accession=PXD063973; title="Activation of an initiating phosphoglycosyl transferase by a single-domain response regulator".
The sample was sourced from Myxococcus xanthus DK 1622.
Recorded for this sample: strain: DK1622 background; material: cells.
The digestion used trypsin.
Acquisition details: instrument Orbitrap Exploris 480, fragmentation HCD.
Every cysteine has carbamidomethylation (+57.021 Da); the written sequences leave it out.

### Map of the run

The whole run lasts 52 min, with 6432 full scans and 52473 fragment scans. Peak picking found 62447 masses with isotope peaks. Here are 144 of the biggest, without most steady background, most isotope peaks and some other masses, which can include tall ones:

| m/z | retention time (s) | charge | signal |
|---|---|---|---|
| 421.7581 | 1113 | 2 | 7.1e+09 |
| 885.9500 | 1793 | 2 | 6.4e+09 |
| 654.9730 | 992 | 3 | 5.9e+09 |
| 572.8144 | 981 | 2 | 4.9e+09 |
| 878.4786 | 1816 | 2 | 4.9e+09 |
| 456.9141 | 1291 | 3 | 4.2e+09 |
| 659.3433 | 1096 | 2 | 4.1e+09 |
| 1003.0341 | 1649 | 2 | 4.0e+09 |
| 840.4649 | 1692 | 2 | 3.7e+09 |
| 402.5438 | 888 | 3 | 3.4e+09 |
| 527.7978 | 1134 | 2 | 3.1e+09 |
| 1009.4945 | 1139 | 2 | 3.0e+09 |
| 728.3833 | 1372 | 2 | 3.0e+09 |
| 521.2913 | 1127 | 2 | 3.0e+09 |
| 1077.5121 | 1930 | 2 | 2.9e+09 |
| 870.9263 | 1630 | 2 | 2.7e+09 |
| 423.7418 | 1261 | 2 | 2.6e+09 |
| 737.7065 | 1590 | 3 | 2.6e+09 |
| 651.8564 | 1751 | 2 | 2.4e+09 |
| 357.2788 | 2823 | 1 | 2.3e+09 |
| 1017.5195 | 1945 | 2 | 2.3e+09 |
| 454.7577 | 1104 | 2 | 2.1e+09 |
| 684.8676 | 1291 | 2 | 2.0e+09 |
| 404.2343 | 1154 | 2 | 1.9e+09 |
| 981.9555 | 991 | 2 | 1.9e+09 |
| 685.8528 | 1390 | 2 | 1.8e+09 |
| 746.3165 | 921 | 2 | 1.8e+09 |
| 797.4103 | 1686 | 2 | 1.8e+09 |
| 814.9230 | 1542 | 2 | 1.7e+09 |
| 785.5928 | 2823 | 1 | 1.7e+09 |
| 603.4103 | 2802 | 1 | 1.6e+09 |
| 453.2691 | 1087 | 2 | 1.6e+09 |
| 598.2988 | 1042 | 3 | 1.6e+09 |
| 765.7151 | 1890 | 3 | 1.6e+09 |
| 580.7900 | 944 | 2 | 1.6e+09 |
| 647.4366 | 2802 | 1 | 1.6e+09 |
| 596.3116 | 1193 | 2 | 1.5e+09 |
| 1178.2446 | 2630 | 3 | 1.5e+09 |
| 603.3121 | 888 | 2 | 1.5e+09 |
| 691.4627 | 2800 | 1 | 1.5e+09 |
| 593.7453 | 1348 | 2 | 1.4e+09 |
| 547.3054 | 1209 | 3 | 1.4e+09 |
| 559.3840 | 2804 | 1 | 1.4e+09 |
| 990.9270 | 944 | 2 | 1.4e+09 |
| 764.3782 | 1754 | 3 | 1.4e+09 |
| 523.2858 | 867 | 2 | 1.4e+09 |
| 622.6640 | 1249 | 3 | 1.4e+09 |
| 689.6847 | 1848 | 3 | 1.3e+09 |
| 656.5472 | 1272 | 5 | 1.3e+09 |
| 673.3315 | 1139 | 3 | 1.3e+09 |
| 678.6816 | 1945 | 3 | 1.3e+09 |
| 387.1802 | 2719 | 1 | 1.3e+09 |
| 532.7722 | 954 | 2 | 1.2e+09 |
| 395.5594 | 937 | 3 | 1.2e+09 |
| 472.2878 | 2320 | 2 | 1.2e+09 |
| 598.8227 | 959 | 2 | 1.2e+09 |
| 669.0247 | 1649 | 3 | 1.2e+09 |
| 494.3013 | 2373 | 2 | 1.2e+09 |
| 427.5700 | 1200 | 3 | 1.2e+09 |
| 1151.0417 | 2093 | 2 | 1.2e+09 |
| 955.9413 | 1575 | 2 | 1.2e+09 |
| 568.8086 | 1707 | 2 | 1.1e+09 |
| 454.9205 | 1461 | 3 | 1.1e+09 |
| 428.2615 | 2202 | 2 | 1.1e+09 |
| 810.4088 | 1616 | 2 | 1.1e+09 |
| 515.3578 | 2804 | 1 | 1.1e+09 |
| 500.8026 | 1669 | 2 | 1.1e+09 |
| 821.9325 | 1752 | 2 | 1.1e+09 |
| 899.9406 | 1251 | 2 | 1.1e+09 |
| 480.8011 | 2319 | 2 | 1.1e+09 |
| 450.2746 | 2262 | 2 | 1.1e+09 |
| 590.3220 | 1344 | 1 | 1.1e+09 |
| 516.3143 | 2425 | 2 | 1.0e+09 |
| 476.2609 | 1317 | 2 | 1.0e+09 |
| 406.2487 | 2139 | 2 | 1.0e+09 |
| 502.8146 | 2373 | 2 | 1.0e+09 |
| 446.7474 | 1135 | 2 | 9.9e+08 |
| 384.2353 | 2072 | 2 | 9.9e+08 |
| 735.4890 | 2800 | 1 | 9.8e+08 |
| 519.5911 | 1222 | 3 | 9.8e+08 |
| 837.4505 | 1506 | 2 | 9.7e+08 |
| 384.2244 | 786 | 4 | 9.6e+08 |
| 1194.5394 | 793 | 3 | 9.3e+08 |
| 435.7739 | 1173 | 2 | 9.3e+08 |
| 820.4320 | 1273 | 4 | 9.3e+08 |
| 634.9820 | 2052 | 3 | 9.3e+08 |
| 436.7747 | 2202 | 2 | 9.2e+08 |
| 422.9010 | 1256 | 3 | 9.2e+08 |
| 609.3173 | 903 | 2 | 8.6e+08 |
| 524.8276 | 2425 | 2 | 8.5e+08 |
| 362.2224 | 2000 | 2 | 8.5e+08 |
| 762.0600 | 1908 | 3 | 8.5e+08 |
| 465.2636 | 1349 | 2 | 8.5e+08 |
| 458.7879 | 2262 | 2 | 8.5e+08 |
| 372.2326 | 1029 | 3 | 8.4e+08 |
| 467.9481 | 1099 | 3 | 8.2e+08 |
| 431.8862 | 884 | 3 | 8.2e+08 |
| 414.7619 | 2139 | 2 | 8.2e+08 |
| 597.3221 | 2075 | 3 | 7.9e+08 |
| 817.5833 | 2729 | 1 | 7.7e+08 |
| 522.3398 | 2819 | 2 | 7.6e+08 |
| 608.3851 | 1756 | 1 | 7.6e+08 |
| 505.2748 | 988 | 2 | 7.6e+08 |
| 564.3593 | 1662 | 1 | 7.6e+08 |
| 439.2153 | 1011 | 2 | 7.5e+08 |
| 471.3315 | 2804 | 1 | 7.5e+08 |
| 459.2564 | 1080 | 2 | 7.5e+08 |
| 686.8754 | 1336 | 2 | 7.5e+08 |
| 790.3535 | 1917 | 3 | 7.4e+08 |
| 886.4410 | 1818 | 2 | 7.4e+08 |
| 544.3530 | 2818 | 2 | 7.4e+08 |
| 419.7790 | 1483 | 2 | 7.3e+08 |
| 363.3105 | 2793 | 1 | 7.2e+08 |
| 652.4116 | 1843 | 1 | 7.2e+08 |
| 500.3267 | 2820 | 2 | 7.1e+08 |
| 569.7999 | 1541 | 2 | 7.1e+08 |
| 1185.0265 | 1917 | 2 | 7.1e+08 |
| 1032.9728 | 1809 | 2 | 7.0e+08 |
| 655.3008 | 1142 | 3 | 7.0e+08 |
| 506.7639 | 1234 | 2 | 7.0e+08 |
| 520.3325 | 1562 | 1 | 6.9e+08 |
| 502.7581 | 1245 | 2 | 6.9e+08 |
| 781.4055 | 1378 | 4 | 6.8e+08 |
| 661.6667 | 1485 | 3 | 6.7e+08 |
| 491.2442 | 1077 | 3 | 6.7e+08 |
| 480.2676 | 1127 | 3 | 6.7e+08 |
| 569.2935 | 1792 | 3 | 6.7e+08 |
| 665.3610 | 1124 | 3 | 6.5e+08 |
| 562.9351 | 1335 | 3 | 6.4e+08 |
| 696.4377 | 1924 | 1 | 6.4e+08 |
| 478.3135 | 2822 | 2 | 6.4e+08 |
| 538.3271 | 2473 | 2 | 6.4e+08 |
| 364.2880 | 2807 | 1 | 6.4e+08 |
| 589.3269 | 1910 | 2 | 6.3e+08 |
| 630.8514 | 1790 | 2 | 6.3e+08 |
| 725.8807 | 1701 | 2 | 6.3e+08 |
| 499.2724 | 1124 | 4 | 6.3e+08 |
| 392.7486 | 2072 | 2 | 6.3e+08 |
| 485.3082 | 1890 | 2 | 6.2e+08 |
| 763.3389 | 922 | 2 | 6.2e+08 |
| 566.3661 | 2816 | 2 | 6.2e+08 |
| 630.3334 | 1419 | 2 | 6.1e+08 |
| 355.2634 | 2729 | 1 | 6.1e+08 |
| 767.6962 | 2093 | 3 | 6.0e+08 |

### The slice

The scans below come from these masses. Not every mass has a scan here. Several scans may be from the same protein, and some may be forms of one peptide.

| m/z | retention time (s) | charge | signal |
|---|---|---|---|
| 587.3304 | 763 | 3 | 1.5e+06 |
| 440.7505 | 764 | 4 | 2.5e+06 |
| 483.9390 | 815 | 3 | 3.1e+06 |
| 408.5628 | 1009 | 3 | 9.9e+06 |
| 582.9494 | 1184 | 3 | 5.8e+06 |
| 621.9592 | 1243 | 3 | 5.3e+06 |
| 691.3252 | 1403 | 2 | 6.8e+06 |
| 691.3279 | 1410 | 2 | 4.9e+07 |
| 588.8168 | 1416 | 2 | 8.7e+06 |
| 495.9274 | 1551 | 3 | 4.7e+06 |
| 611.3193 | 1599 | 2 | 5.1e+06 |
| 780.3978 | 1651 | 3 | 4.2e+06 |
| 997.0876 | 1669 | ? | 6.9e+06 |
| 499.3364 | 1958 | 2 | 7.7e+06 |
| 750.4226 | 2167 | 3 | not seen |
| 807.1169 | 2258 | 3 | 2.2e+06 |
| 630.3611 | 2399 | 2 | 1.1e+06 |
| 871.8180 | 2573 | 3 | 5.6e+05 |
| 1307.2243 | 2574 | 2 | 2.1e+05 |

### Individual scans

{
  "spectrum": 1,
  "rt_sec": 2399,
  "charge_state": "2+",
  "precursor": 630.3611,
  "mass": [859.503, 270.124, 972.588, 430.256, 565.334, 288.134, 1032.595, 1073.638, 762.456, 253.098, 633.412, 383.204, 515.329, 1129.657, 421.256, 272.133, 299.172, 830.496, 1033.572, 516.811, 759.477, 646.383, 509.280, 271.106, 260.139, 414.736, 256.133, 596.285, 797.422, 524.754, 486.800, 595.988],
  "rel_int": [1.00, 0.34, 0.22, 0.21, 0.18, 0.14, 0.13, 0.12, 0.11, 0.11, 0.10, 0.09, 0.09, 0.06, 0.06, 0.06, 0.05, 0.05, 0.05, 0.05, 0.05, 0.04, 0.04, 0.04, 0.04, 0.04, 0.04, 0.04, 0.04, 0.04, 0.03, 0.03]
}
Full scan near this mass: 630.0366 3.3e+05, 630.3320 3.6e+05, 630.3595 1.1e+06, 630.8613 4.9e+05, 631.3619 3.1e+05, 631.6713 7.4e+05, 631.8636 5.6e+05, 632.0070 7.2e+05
Best candidate: WTLPEVLVFR (0.99)
Protein: isochorismate synthase (MXAN_3527, Q1D6K2)
Marked peaks:
260.139: a2+
270.124: b2-H2O+
288.134: b2+
383.204: b3-H2O+
421.256: y3+
430.256: y7++
486.800: y8++
633.412: y5+
762.456: y6+
859.503: y7+
972.588: y8+
1073.638: y9+

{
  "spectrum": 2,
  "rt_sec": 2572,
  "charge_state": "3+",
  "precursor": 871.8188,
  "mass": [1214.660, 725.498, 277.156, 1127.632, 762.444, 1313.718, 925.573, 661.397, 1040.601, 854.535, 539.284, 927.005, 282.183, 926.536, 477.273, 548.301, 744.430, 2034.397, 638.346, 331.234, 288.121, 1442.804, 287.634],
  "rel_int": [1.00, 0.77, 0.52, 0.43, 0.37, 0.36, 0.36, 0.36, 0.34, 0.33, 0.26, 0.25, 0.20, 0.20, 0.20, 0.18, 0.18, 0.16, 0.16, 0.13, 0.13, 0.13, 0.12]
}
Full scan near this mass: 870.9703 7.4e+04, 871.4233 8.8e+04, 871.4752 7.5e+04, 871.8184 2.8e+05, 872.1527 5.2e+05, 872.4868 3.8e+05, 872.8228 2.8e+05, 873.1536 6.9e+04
Best candidate: YLVTALTPLAEQVSSDAEPALLALK (0.99)
Protein: isochorismate synthase (MXAN_3527, Q1D6K2)
Marked peaks:
277.156: b2+
282.183: internal PLA
331.234: y3+
477.273: b4+
539.284: internal PLAEQ
548.301: b5+
661.397: b6+
725.498: y7+
744.430: b7-H2O+
762.444: b7+
854.535: y8+
925.573: y9+
1040.601: y10+
1127.632: y11+
1214.660: y12+
1313.718: y13+

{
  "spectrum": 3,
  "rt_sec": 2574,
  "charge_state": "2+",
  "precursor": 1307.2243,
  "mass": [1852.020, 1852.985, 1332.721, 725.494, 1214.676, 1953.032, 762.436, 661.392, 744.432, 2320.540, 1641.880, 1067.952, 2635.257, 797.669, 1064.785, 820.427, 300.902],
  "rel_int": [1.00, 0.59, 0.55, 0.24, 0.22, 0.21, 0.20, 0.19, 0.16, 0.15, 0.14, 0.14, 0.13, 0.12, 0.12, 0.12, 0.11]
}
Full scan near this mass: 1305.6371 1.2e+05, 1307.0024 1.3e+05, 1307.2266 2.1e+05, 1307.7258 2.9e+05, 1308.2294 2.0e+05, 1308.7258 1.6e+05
The same neutral mass as scan 2, in a different charge state and at about the same time. Shared peaks include that scan's b6+, b7+, y7+ and y12+.
Best candidate: YLVTALTPLAEQVSSDAEPALLALK (0.60)
Protein: isochorismate synthase (MXAN_3527, Q1D6K2), if the peptide is right
Marked peaks:
661.392: b6+
725.494: y7+
744.432: b7-H2O+
762.436: b7+
1214.676: y12+
1641.880: y16+
1852.020: y18+
1953.032: y19+

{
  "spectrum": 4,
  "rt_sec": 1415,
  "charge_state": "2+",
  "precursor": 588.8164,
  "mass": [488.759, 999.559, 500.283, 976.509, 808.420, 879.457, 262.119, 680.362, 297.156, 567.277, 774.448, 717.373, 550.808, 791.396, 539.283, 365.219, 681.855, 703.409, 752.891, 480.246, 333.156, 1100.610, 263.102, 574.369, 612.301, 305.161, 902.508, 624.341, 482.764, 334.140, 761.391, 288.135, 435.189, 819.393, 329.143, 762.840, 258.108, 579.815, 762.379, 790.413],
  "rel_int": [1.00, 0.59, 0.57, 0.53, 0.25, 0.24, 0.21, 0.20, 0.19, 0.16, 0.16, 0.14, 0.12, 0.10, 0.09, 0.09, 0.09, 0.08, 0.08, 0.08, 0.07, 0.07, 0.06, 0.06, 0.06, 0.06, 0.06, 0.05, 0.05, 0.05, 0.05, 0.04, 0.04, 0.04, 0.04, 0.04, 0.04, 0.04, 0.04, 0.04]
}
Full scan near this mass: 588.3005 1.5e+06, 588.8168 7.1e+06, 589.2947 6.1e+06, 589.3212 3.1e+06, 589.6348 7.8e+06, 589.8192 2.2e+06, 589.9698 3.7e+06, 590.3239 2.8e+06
Best candidate: VTPAQLSDFAK (0.99)
Protein: Peptidase, M16 (Pitrilysin) family (MXAN_2092, Q1DAK2)
Marked peaks:
263.102: internal DF
297.156: internal PAQ
334.140: internal DFA
365.219: y3+
480.246: y4+
488.759: y9++
539.283: y10++
567.277: y5+
579.815: p-H2O++
612.301: internal PAQLSD
680.362: y6+
790.413: y7-H2O+
791.396: y7-NH3+
808.420: y7+
879.457: y8+
976.509: y9+
Probable co-eluting peptide: GGFAADFTPQAEASLKR (3+), giving b3+ 262.119, b4+ 333.156, y5+ 574.369, y6+ 703.409, y7+ 774.448, y8+ 902.508, y9+ 999.559, y10+ 1100.610

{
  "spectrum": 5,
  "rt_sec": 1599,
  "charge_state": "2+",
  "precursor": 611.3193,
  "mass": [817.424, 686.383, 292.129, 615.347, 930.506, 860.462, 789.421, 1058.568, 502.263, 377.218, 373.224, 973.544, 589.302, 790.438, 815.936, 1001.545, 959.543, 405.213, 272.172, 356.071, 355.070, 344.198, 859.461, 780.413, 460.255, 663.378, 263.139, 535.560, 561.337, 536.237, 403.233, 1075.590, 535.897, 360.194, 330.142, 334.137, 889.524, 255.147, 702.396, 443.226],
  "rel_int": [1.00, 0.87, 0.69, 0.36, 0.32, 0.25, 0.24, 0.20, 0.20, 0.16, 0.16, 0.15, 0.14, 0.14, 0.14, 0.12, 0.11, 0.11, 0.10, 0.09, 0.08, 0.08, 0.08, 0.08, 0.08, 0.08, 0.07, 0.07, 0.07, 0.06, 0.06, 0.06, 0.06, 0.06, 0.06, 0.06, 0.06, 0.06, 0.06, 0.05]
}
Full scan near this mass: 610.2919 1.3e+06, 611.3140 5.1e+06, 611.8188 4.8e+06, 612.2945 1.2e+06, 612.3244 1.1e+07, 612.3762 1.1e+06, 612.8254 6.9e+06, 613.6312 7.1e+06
Best candidate: YGALMALETPR (0.99)
Protein: Peptidase, M16 (Pitrilysin) family (MXAN_2092, Q1DAK2)
Marked peaks:
255.147: y2-NH3+
272.172: y2+
292.129: b3+
373.224: y3+
377.218: a4+
405.213: b4+
502.263: y4+
615.347: y5+
686.383: y6+
817.424: y7+
930.506: y8+
1001.545: y9+
1058.568: y10+

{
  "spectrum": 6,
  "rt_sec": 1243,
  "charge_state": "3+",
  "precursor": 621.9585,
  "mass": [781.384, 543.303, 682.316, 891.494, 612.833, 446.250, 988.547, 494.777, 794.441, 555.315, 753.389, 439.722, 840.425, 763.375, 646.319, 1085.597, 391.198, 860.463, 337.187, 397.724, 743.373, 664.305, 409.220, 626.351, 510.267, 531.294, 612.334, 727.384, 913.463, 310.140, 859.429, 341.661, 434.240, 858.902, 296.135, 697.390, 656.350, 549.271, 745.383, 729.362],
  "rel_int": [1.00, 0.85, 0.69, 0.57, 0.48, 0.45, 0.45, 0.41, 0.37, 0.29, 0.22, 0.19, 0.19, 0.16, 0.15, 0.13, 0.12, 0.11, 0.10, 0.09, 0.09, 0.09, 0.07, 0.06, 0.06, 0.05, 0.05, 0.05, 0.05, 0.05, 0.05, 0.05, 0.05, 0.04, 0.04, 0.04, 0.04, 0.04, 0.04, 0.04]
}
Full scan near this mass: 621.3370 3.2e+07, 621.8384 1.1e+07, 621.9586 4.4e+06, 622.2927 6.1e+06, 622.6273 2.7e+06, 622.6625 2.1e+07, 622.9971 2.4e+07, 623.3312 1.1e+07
Best candidate: FGDSGTVDTAWASHGVTR (0.90)
Protein: isochorismate synthase (MXAN_3527, Q1D6K2)
Marked peaks:
656.350: y6+
664.305: b7+
727.384: y7+
729.362: y14++
858.902: y17++
913.463: y8+
Probable co-eluting peptide: HASLTGDVPPPPAAPPDVK (3+), giving b3+ 296.135, b4+ 409.220, b5+ 510.267, y5+ 555.315, y6+ 626.351, b7+ 682.316, y7+ 697.390, b8+ 781.384, y8+ 794.441, y9+ 891.494, y10+ 988.547, y11+ 1085.597

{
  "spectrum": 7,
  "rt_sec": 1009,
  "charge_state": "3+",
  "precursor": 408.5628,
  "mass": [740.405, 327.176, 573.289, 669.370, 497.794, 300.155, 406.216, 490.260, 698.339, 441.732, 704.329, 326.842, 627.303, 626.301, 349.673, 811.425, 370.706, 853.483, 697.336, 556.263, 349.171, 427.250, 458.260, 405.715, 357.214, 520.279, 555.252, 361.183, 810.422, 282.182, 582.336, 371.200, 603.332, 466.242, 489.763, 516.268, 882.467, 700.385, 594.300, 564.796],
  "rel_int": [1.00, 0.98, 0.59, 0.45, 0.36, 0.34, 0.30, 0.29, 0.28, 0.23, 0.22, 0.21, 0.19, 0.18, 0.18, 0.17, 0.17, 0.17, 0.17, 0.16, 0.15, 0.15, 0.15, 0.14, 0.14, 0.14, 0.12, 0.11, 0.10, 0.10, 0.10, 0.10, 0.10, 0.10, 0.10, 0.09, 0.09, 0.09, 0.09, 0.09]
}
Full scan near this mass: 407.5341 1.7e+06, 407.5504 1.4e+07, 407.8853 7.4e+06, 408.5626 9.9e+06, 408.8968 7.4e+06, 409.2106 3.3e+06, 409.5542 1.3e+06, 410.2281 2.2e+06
Best candidate: ALDAIASGHLQK (0.99)
Protein: isochorismate synthase (MXAN_3527, Q1D6K2)
Marked peaks:
300.155: b3+
370.706: y7++
427.250: y8++
520.279: y10++
582.336: y5+
669.370: y6+
740.405: y7+
853.483: y8+
Probable co-eluting peptide: ELPALAAGHEGR (3+), giving y3+ 361.183, y6+ 626.301, y7+ 697.336, y8+ 810.422

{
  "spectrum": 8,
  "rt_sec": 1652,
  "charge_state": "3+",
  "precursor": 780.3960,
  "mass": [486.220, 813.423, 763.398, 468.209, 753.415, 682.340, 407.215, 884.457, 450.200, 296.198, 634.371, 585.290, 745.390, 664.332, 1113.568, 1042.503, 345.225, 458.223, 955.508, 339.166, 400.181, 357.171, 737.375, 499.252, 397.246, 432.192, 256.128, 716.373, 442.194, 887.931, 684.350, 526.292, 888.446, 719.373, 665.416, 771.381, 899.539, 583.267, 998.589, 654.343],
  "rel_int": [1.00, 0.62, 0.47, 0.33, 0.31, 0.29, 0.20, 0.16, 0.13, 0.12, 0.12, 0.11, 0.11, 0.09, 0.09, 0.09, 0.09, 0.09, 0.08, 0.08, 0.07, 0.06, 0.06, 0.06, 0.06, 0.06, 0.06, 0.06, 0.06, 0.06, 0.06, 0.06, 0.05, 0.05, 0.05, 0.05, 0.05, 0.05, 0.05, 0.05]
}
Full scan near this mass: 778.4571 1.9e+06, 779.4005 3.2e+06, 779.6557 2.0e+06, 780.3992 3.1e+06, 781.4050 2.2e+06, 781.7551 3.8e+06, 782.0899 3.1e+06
Best candidate: VDGQVLETEALAGTAAPGQADGLR (0.90)
Protein: isochorismate synthase (MXAN_3527, Q1D6K2)
Marked peaks:
345.225: y3+
400.181: b4+
407.215: y8++
499.252: b5+
716.373: y7+
813.423: y8+
884.457: y9+
955.508: y10+
1042.503: b10+
1113.568: y12+

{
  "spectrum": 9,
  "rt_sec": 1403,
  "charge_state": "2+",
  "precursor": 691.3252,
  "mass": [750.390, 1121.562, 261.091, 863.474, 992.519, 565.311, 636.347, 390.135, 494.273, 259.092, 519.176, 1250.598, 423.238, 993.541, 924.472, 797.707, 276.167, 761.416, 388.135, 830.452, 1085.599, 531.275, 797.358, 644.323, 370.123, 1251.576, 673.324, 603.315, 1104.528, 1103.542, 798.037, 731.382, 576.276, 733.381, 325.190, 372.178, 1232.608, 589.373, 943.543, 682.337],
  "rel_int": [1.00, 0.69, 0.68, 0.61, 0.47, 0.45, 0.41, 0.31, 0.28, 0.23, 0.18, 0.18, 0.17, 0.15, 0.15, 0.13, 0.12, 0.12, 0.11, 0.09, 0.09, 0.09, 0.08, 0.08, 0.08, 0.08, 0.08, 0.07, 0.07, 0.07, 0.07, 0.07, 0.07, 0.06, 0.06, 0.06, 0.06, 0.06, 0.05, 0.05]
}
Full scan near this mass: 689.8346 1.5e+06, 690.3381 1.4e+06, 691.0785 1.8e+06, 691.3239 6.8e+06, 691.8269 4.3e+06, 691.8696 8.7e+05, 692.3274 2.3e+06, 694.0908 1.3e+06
Best candidate: MEEELNAAAFTR (0.99)
Protein: Peptidase, M16 (Pitrilysin) family (MXAN_2092, Q1DAK2)
Marked peaks:
259.092: internal EE
261.091: b2+
276.167: y2+
370.123: internal EEE-H2O
372.178: internal EEL
388.135: internal EEE
390.135: b3+
423.238: y3+
494.273: y4+
519.176: b4+
565.311: y5+
636.347: y6+
750.390: y7+
863.474: y8+
992.519: y9+
1103.542: y10-H2O+
1104.528: y10-NH3+
1121.562: y10+
1250.598: y11+

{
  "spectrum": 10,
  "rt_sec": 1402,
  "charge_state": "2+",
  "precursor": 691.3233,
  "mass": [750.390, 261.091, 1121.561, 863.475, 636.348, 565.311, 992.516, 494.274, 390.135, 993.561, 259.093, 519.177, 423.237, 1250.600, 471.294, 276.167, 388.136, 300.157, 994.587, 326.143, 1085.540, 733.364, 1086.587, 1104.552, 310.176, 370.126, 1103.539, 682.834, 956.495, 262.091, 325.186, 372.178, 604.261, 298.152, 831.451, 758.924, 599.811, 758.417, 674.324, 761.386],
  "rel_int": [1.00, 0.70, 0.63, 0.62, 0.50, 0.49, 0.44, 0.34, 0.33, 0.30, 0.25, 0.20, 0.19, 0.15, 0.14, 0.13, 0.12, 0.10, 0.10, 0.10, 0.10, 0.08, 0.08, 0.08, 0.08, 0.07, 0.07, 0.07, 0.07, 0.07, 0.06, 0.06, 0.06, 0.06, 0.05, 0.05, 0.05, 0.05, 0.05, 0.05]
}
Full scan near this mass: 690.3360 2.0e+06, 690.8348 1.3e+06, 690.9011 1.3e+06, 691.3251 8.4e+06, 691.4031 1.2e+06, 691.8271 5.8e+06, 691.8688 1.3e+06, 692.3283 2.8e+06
Same precursor as scan 9 and at about the same time. The peaks in common include that scan's y4+, y5+, y6+, y7+, y8+, y9+, y10+ and y11+.
Best candidate: MEEELNAAAFTR (0.99)
Protein: Peptidase, M16 (Pitrilysin) family (MXAN_2092, Q1DAK2)
Marked peaks:
259.093: internal EE
261.091: b2+
276.167: y2+
370.126: internal EEE-H2O
372.178: internal EEL
388.136: internal EEE
390.135: b3+
423.237: y3+
494.274: y4+
519.177: b4+
565.311: y5+
636.348: y6+
733.364: y7-NH3+
750.390: y7+
863.475: y8+
992.516: y9+
1121.561: y10+
1250.600: y11+

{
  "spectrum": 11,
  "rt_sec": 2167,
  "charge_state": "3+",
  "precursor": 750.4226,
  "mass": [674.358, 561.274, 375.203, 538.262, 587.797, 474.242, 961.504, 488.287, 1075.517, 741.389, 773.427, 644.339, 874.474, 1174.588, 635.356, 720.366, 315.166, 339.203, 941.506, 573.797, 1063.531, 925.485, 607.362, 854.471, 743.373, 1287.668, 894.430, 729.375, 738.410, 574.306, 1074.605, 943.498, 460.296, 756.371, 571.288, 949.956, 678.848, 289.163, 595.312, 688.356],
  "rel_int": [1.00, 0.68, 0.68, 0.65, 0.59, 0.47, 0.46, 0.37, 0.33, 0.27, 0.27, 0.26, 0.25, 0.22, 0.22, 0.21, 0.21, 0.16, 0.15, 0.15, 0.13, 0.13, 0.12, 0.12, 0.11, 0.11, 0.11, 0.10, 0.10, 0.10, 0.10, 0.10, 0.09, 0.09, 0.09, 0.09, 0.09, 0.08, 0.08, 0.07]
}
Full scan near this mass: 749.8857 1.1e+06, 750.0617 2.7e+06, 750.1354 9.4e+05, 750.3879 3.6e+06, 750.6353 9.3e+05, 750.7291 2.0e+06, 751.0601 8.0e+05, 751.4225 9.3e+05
Best candidate: no peptide assigned
Part of the spectrum fits: VGDPQQHALEVLSTVLSGQGGR (3+), giving y3+ 289.163, y5+ 474.242, y6+ 561.274, y7+ 674.358, y8+ 773.427, y9+ 874.474, y10+ 961.504, b10+ 1075.517, b11+ 1174.588, b12+ 1287.668

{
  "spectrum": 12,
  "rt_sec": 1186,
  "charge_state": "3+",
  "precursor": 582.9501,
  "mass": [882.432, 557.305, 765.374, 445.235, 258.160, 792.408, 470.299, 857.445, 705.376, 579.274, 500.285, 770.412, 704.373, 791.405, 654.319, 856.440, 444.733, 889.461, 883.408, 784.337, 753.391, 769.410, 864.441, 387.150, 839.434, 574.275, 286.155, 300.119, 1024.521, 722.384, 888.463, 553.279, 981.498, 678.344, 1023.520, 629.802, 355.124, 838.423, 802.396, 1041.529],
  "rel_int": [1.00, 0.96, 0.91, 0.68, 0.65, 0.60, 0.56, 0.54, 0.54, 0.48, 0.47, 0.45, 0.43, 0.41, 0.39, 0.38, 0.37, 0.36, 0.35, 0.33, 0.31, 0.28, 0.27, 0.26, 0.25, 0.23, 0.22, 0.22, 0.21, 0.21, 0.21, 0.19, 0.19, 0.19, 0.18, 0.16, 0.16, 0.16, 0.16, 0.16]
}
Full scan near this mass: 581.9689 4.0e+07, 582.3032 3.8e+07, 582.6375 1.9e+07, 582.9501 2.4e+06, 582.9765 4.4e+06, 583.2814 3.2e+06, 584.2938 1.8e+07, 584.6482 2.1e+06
Best candidate: TGHSWTNVVSVSSTER (0.90)
Protein: Lipoprotein (MXAN_4153, Q1D4U5)
Marked peaks:
579.274: y5+
678.344: y6+
765.374: y7+
784.337: b7+
864.441: y8+
883.408: b8+
Probable co-eluting peptide: KVEIPSDSPSFGPANAK (3+), giving b4+ 470.299, y5+ 500.285, y6+ 557.305, y7+ 704.373, b7+ 769.410, y8+ 791.405, b8+ 856.440, y9+ 888.463

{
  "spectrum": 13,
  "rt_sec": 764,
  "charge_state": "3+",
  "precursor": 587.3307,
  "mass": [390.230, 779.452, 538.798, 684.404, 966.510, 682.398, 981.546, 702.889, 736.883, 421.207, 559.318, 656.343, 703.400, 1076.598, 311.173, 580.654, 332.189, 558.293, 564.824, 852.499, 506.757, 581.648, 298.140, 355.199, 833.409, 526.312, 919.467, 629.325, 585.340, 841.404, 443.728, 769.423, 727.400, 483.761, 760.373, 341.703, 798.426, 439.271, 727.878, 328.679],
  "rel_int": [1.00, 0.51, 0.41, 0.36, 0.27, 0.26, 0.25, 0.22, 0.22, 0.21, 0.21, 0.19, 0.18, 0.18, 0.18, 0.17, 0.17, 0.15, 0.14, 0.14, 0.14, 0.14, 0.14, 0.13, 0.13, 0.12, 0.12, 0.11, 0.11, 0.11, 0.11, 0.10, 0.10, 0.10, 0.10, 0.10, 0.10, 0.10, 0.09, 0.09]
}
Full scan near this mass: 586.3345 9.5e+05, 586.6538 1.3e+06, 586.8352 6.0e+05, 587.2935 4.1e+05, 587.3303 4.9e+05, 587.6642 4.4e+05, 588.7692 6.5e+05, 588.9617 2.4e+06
Best candidate: KAAQVSVPAEPPQKGPR (0.90)
Protein: Peptidase, M16 (Pitrilysin) family (MXAN_2092, Q1DAK2)
Marked peaks:
298.140: internal PAE
341.703: y6++
355.199: internal SVPA
390.230: y7++
538.798: y10++
581.648: p-NH3+++
585.340: b6+
682.398: y6+
684.404: b7+
736.883: y14-NH3++
779.452: y7+
852.499: b9+
981.546: b10+
1076.598: y10+
Probable co-eluting peptide: DATPRPPPSPDAGPGEAK (3+), giving y6+ 558.293, y7+ 629.325, y9+ 841.404, b9+ 919.467

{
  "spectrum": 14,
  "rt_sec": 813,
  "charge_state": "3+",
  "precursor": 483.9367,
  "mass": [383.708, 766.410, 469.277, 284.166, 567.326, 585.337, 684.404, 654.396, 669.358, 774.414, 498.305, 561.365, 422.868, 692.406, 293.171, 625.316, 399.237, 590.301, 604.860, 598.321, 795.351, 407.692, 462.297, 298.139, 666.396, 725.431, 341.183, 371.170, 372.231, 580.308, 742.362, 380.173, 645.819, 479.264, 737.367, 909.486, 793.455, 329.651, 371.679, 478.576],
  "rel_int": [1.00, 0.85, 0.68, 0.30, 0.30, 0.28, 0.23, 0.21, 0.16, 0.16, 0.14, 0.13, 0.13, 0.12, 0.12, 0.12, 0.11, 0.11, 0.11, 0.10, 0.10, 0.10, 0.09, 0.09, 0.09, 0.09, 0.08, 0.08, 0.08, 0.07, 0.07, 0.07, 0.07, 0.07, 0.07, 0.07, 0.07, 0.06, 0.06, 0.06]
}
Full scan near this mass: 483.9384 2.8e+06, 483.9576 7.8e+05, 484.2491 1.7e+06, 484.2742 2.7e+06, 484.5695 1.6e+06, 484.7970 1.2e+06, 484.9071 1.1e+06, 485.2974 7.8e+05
Relative to scan 13, the neutral mass is about 310.18 Da lighter. Shared peaks include scan 13's b6+ and b7+. Shifted by that mass, divided by the ion's charge: scan 13's y7+ to 469.277 (y4+ here), y10+ to 766.410 (y7+ here), y10++ to 383.708 (y7++ here).
Best candidate: KAAQVSVPAEPPQK (0.90)
Protein: Peptidase, M16 (Pitrilysin) family (MXAN_2092, Q1DAK2)
Marked peaks:
284.166: b6-H2O++
293.171: b6++
298.139: internal PAE
383.708: y7++
399.237: b4+
469.277: y4+
498.305: b5+
567.326: b6-H2O+
580.308: y5-H2O+
585.337: b6+
598.321: y5+
666.396: b7-H2O+
669.358: y6+
684.404: b7+
766.410: y7+

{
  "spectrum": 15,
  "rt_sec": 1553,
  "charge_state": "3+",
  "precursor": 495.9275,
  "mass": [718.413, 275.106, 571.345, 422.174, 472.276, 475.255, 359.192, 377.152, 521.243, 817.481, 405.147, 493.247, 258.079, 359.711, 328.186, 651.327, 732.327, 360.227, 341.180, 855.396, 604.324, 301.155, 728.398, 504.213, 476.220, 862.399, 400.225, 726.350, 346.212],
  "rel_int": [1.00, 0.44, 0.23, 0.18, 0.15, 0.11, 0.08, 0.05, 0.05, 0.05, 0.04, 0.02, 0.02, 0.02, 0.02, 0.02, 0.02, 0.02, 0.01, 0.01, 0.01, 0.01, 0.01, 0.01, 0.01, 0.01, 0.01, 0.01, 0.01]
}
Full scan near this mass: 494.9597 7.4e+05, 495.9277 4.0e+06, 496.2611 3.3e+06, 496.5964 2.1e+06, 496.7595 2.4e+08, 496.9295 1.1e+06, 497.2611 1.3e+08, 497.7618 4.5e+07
Best candidate: ALSFLVEHEGLDR (0.90)
Protein: isochorismate synthase (MXAN_3527, Q1D6K2)
Marked peaks:
651.327: y11++
726.350: y6+
855.396: y7+

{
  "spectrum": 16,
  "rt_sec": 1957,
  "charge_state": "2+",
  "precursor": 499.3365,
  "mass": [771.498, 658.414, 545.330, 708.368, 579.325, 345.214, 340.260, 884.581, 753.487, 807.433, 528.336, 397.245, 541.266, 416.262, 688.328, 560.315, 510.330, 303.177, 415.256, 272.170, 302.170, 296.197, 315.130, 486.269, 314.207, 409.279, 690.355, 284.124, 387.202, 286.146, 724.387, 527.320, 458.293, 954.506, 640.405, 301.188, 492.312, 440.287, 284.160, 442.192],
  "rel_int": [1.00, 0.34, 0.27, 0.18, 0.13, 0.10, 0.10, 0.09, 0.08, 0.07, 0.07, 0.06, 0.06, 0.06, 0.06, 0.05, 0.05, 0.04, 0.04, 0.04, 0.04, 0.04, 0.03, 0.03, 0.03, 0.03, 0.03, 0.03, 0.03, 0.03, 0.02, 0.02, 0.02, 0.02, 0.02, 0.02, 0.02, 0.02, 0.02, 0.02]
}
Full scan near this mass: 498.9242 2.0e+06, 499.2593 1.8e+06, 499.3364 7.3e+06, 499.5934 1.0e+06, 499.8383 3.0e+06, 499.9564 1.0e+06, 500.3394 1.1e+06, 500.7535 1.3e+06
Best candidate: LILLSLTPK (0.99)
Protein: Peptidase, M16 (Pitrilysin) family (MXAN_2092, Q1DAK2)
Marked peaks:
284.160: internal SLT-H2O
296.197: internal LLS-H2O
302.170: internal SLT
314.207: internal LLS
340.260: b3+
345.214: y3+
415.256: internal LSLT
440.287: y4-H2O+
458.293: y4+
527.320: y5-H2O+
545.330: y5+
640.405: y6-H2O+
658.414: y6+
753.487: y7-H2O+
771.498: y7+
884.581: y8+
Probable co-eluting peptide: VSDPAAFVEYLQR (3+), giving y2+ 303.177, y3+ 416.262, b6+ 541.266, y4+ 579.325, b7+ 688.328, y5+ 708.368, y6+ 807.433, y7+ 954.506

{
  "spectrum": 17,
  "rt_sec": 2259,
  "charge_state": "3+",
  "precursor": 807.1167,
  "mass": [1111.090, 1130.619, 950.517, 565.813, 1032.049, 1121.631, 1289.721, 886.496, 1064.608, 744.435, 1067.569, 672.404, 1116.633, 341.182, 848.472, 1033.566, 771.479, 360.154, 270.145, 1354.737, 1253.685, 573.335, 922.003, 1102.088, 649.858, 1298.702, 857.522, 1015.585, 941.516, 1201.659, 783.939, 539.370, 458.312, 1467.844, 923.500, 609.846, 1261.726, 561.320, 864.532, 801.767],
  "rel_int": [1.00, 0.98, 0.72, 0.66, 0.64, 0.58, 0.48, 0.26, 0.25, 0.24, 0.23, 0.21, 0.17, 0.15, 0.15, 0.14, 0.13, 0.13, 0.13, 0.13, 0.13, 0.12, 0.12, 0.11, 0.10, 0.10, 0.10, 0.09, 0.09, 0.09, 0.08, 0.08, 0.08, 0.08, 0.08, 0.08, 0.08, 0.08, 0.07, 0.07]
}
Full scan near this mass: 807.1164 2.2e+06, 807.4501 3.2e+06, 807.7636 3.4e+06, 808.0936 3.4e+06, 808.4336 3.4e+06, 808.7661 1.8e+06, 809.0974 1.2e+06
Best candidate: VVLARPLDAEGPAPFDVVDVLAR (0.99)
Protein: isochorismate synthase (MXAN_3527, Q1D6K2)
Marked peaks:
360.154: internal PFD
458.312: y4+
539.370: b5+
561.320: b11++
565.813: y10++
573.335: y5+
609.846: b12++
649.858: y12++
672.404: y6+
771.479: y7+
864.532: b8+
886.496: y8+
1033.566: y9+
1064.608: b10+
1102.088: y21-H2O++
1121.631: b11+
1130.619: y10+
1201.659: y11+
1261.726: a13+
1289.721: b13+
1298.702: y12+
Probable co-eluting peptide: SLSAYGFEVLTHTSALGVSNLVR (3+), giving y7+ 744.435, y8+ 857.522, y10+ 1015.585, y11+ 1116.633, y13+ 1354.737

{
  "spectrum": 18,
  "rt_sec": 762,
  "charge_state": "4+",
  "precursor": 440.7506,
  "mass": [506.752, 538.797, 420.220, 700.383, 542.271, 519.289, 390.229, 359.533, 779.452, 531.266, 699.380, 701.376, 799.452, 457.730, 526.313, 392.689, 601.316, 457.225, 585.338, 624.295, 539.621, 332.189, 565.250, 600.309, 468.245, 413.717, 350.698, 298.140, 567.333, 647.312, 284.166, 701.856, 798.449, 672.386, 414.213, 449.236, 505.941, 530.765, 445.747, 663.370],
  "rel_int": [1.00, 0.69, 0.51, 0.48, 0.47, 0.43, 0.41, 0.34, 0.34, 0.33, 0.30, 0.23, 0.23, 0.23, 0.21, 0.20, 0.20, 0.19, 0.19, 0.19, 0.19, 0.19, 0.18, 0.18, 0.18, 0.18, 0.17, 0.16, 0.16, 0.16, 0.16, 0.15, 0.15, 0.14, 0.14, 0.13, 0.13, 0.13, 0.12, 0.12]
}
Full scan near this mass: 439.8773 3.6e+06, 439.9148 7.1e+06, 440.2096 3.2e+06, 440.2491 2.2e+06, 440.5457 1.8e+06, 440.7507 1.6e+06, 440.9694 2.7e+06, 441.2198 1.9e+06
The same neutral mass as scan 13, at another charge and at about the same time. Recurring here: scan 13's b6+, y7+, y7++ and y10++.
Best candidate: KAAQVSVPAEPPQKGPR (0.60)
Protein: Peptidase, M16 (Pitrilysin) family (MXAN_2092, Q1DAK2), if the peptide is right
Marked peaks:
284.166: b6-H2O++
298.140: internal PAE
359.533: y10+++
390.229: y7++
445.747: y8-H2O++
538.797: y10++
585.338: b6+
779.452: y7+
Probable co-eluting peptide: LRGESGVVVSTGR (3+), giving y4+ 420.220, y5+ 519.289, b6+ 600.309, b7+ 699.380, b8+ 798.449

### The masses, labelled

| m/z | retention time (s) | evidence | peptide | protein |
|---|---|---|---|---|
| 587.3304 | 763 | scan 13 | KAAQVSVPAEPPQKGPR | Peptidase, M16 (Pitrilysin) family (Q1DAK2) |
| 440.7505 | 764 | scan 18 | KAAQVSVPAEPPQKGPR (uncertain) | Peptidase, M16 (Pitrilysin) family (Q1DAK2), if the peptide is right |
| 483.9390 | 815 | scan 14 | KAAQVSVPAEPPQK | Peptidase, M16 (Pitrilysin) family (Q1DAK2) |
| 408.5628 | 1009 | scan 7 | ALDAIASGHLQK | isochorismate synthase (Q1D6K2) |
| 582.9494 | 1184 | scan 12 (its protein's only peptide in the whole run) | TGHSWTNVVSVSSTER | Lipoprotein (Q1D4U5) (rests on one peptide) |
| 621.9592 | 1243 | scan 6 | FGDSGTVDTAWASHGVTR | isochorismate synthase (Q1D6K2) |
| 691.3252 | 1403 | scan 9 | MEEELNAAAFTR | Peptidase, M16 (Pitrilysin) family (Q1DAK2) |
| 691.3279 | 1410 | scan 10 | MEEELNAAAFTR | Peptidase, M16 (Pitrilysin) family (Q1DAK2) |
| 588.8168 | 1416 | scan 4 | VTPAQLSDFAK | Peptidase, M16 (Pitrilysin) family (Q1DAK2) |
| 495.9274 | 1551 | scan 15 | ALSFLVEHEGLDR | isochorismate synthase (Q1D6K2) |
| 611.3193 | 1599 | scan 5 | YGALMALETPR | Peptidase, M16 (Pitrilysin) family (Q1DAK2) |
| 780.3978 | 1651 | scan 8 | VDGQVLETEALAGTAAPGQADGLR | isochorismate synthase (Q1D6K2) |
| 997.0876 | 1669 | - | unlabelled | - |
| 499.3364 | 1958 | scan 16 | LILLSLTPK | Peptidase, M16 (Pitrilysin) family (Q1DAK2) |
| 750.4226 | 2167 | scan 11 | unlabelled | - |
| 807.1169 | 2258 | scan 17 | VVLARPLDAEGPAPFDVVDVLAR | isochorismate synthase (Q1D6K2) |
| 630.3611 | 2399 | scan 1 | WTLPEVLVFR | isochorismate synthase (Q1D6K2) |
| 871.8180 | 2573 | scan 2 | YLVTALTPLAEQVSSDAEPALLALK | isochorismate synthase (Q1D6K2) |
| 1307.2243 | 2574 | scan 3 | YLVTALTPLAEQVSSDAEPALLALK (uncertain) | isochorismate synthase (Q1D6K2), if the peptide is right |

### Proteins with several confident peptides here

- Scans 1, 2, 6, 7, 8, 15 and 17: 7 peptides of isochorismate synthase (MXAN_3527, Q1D6K2). These scans cover residues 96-123, 185-219, 251-274, 289-313 and 353-365 of its 436 residues. Scan 3 may belong here too.
- Scans 4, 5, 9, 10, 13, 14 and 16: 6 peptides of Peptidase, M16 (Pitrilysin) family (MXAN_2092, Q1DAK2). These scans cover residues 171-182, 246-262, 381-391, 420-430 and 438-446 of its 454 residues. Scan 18 may belong here too.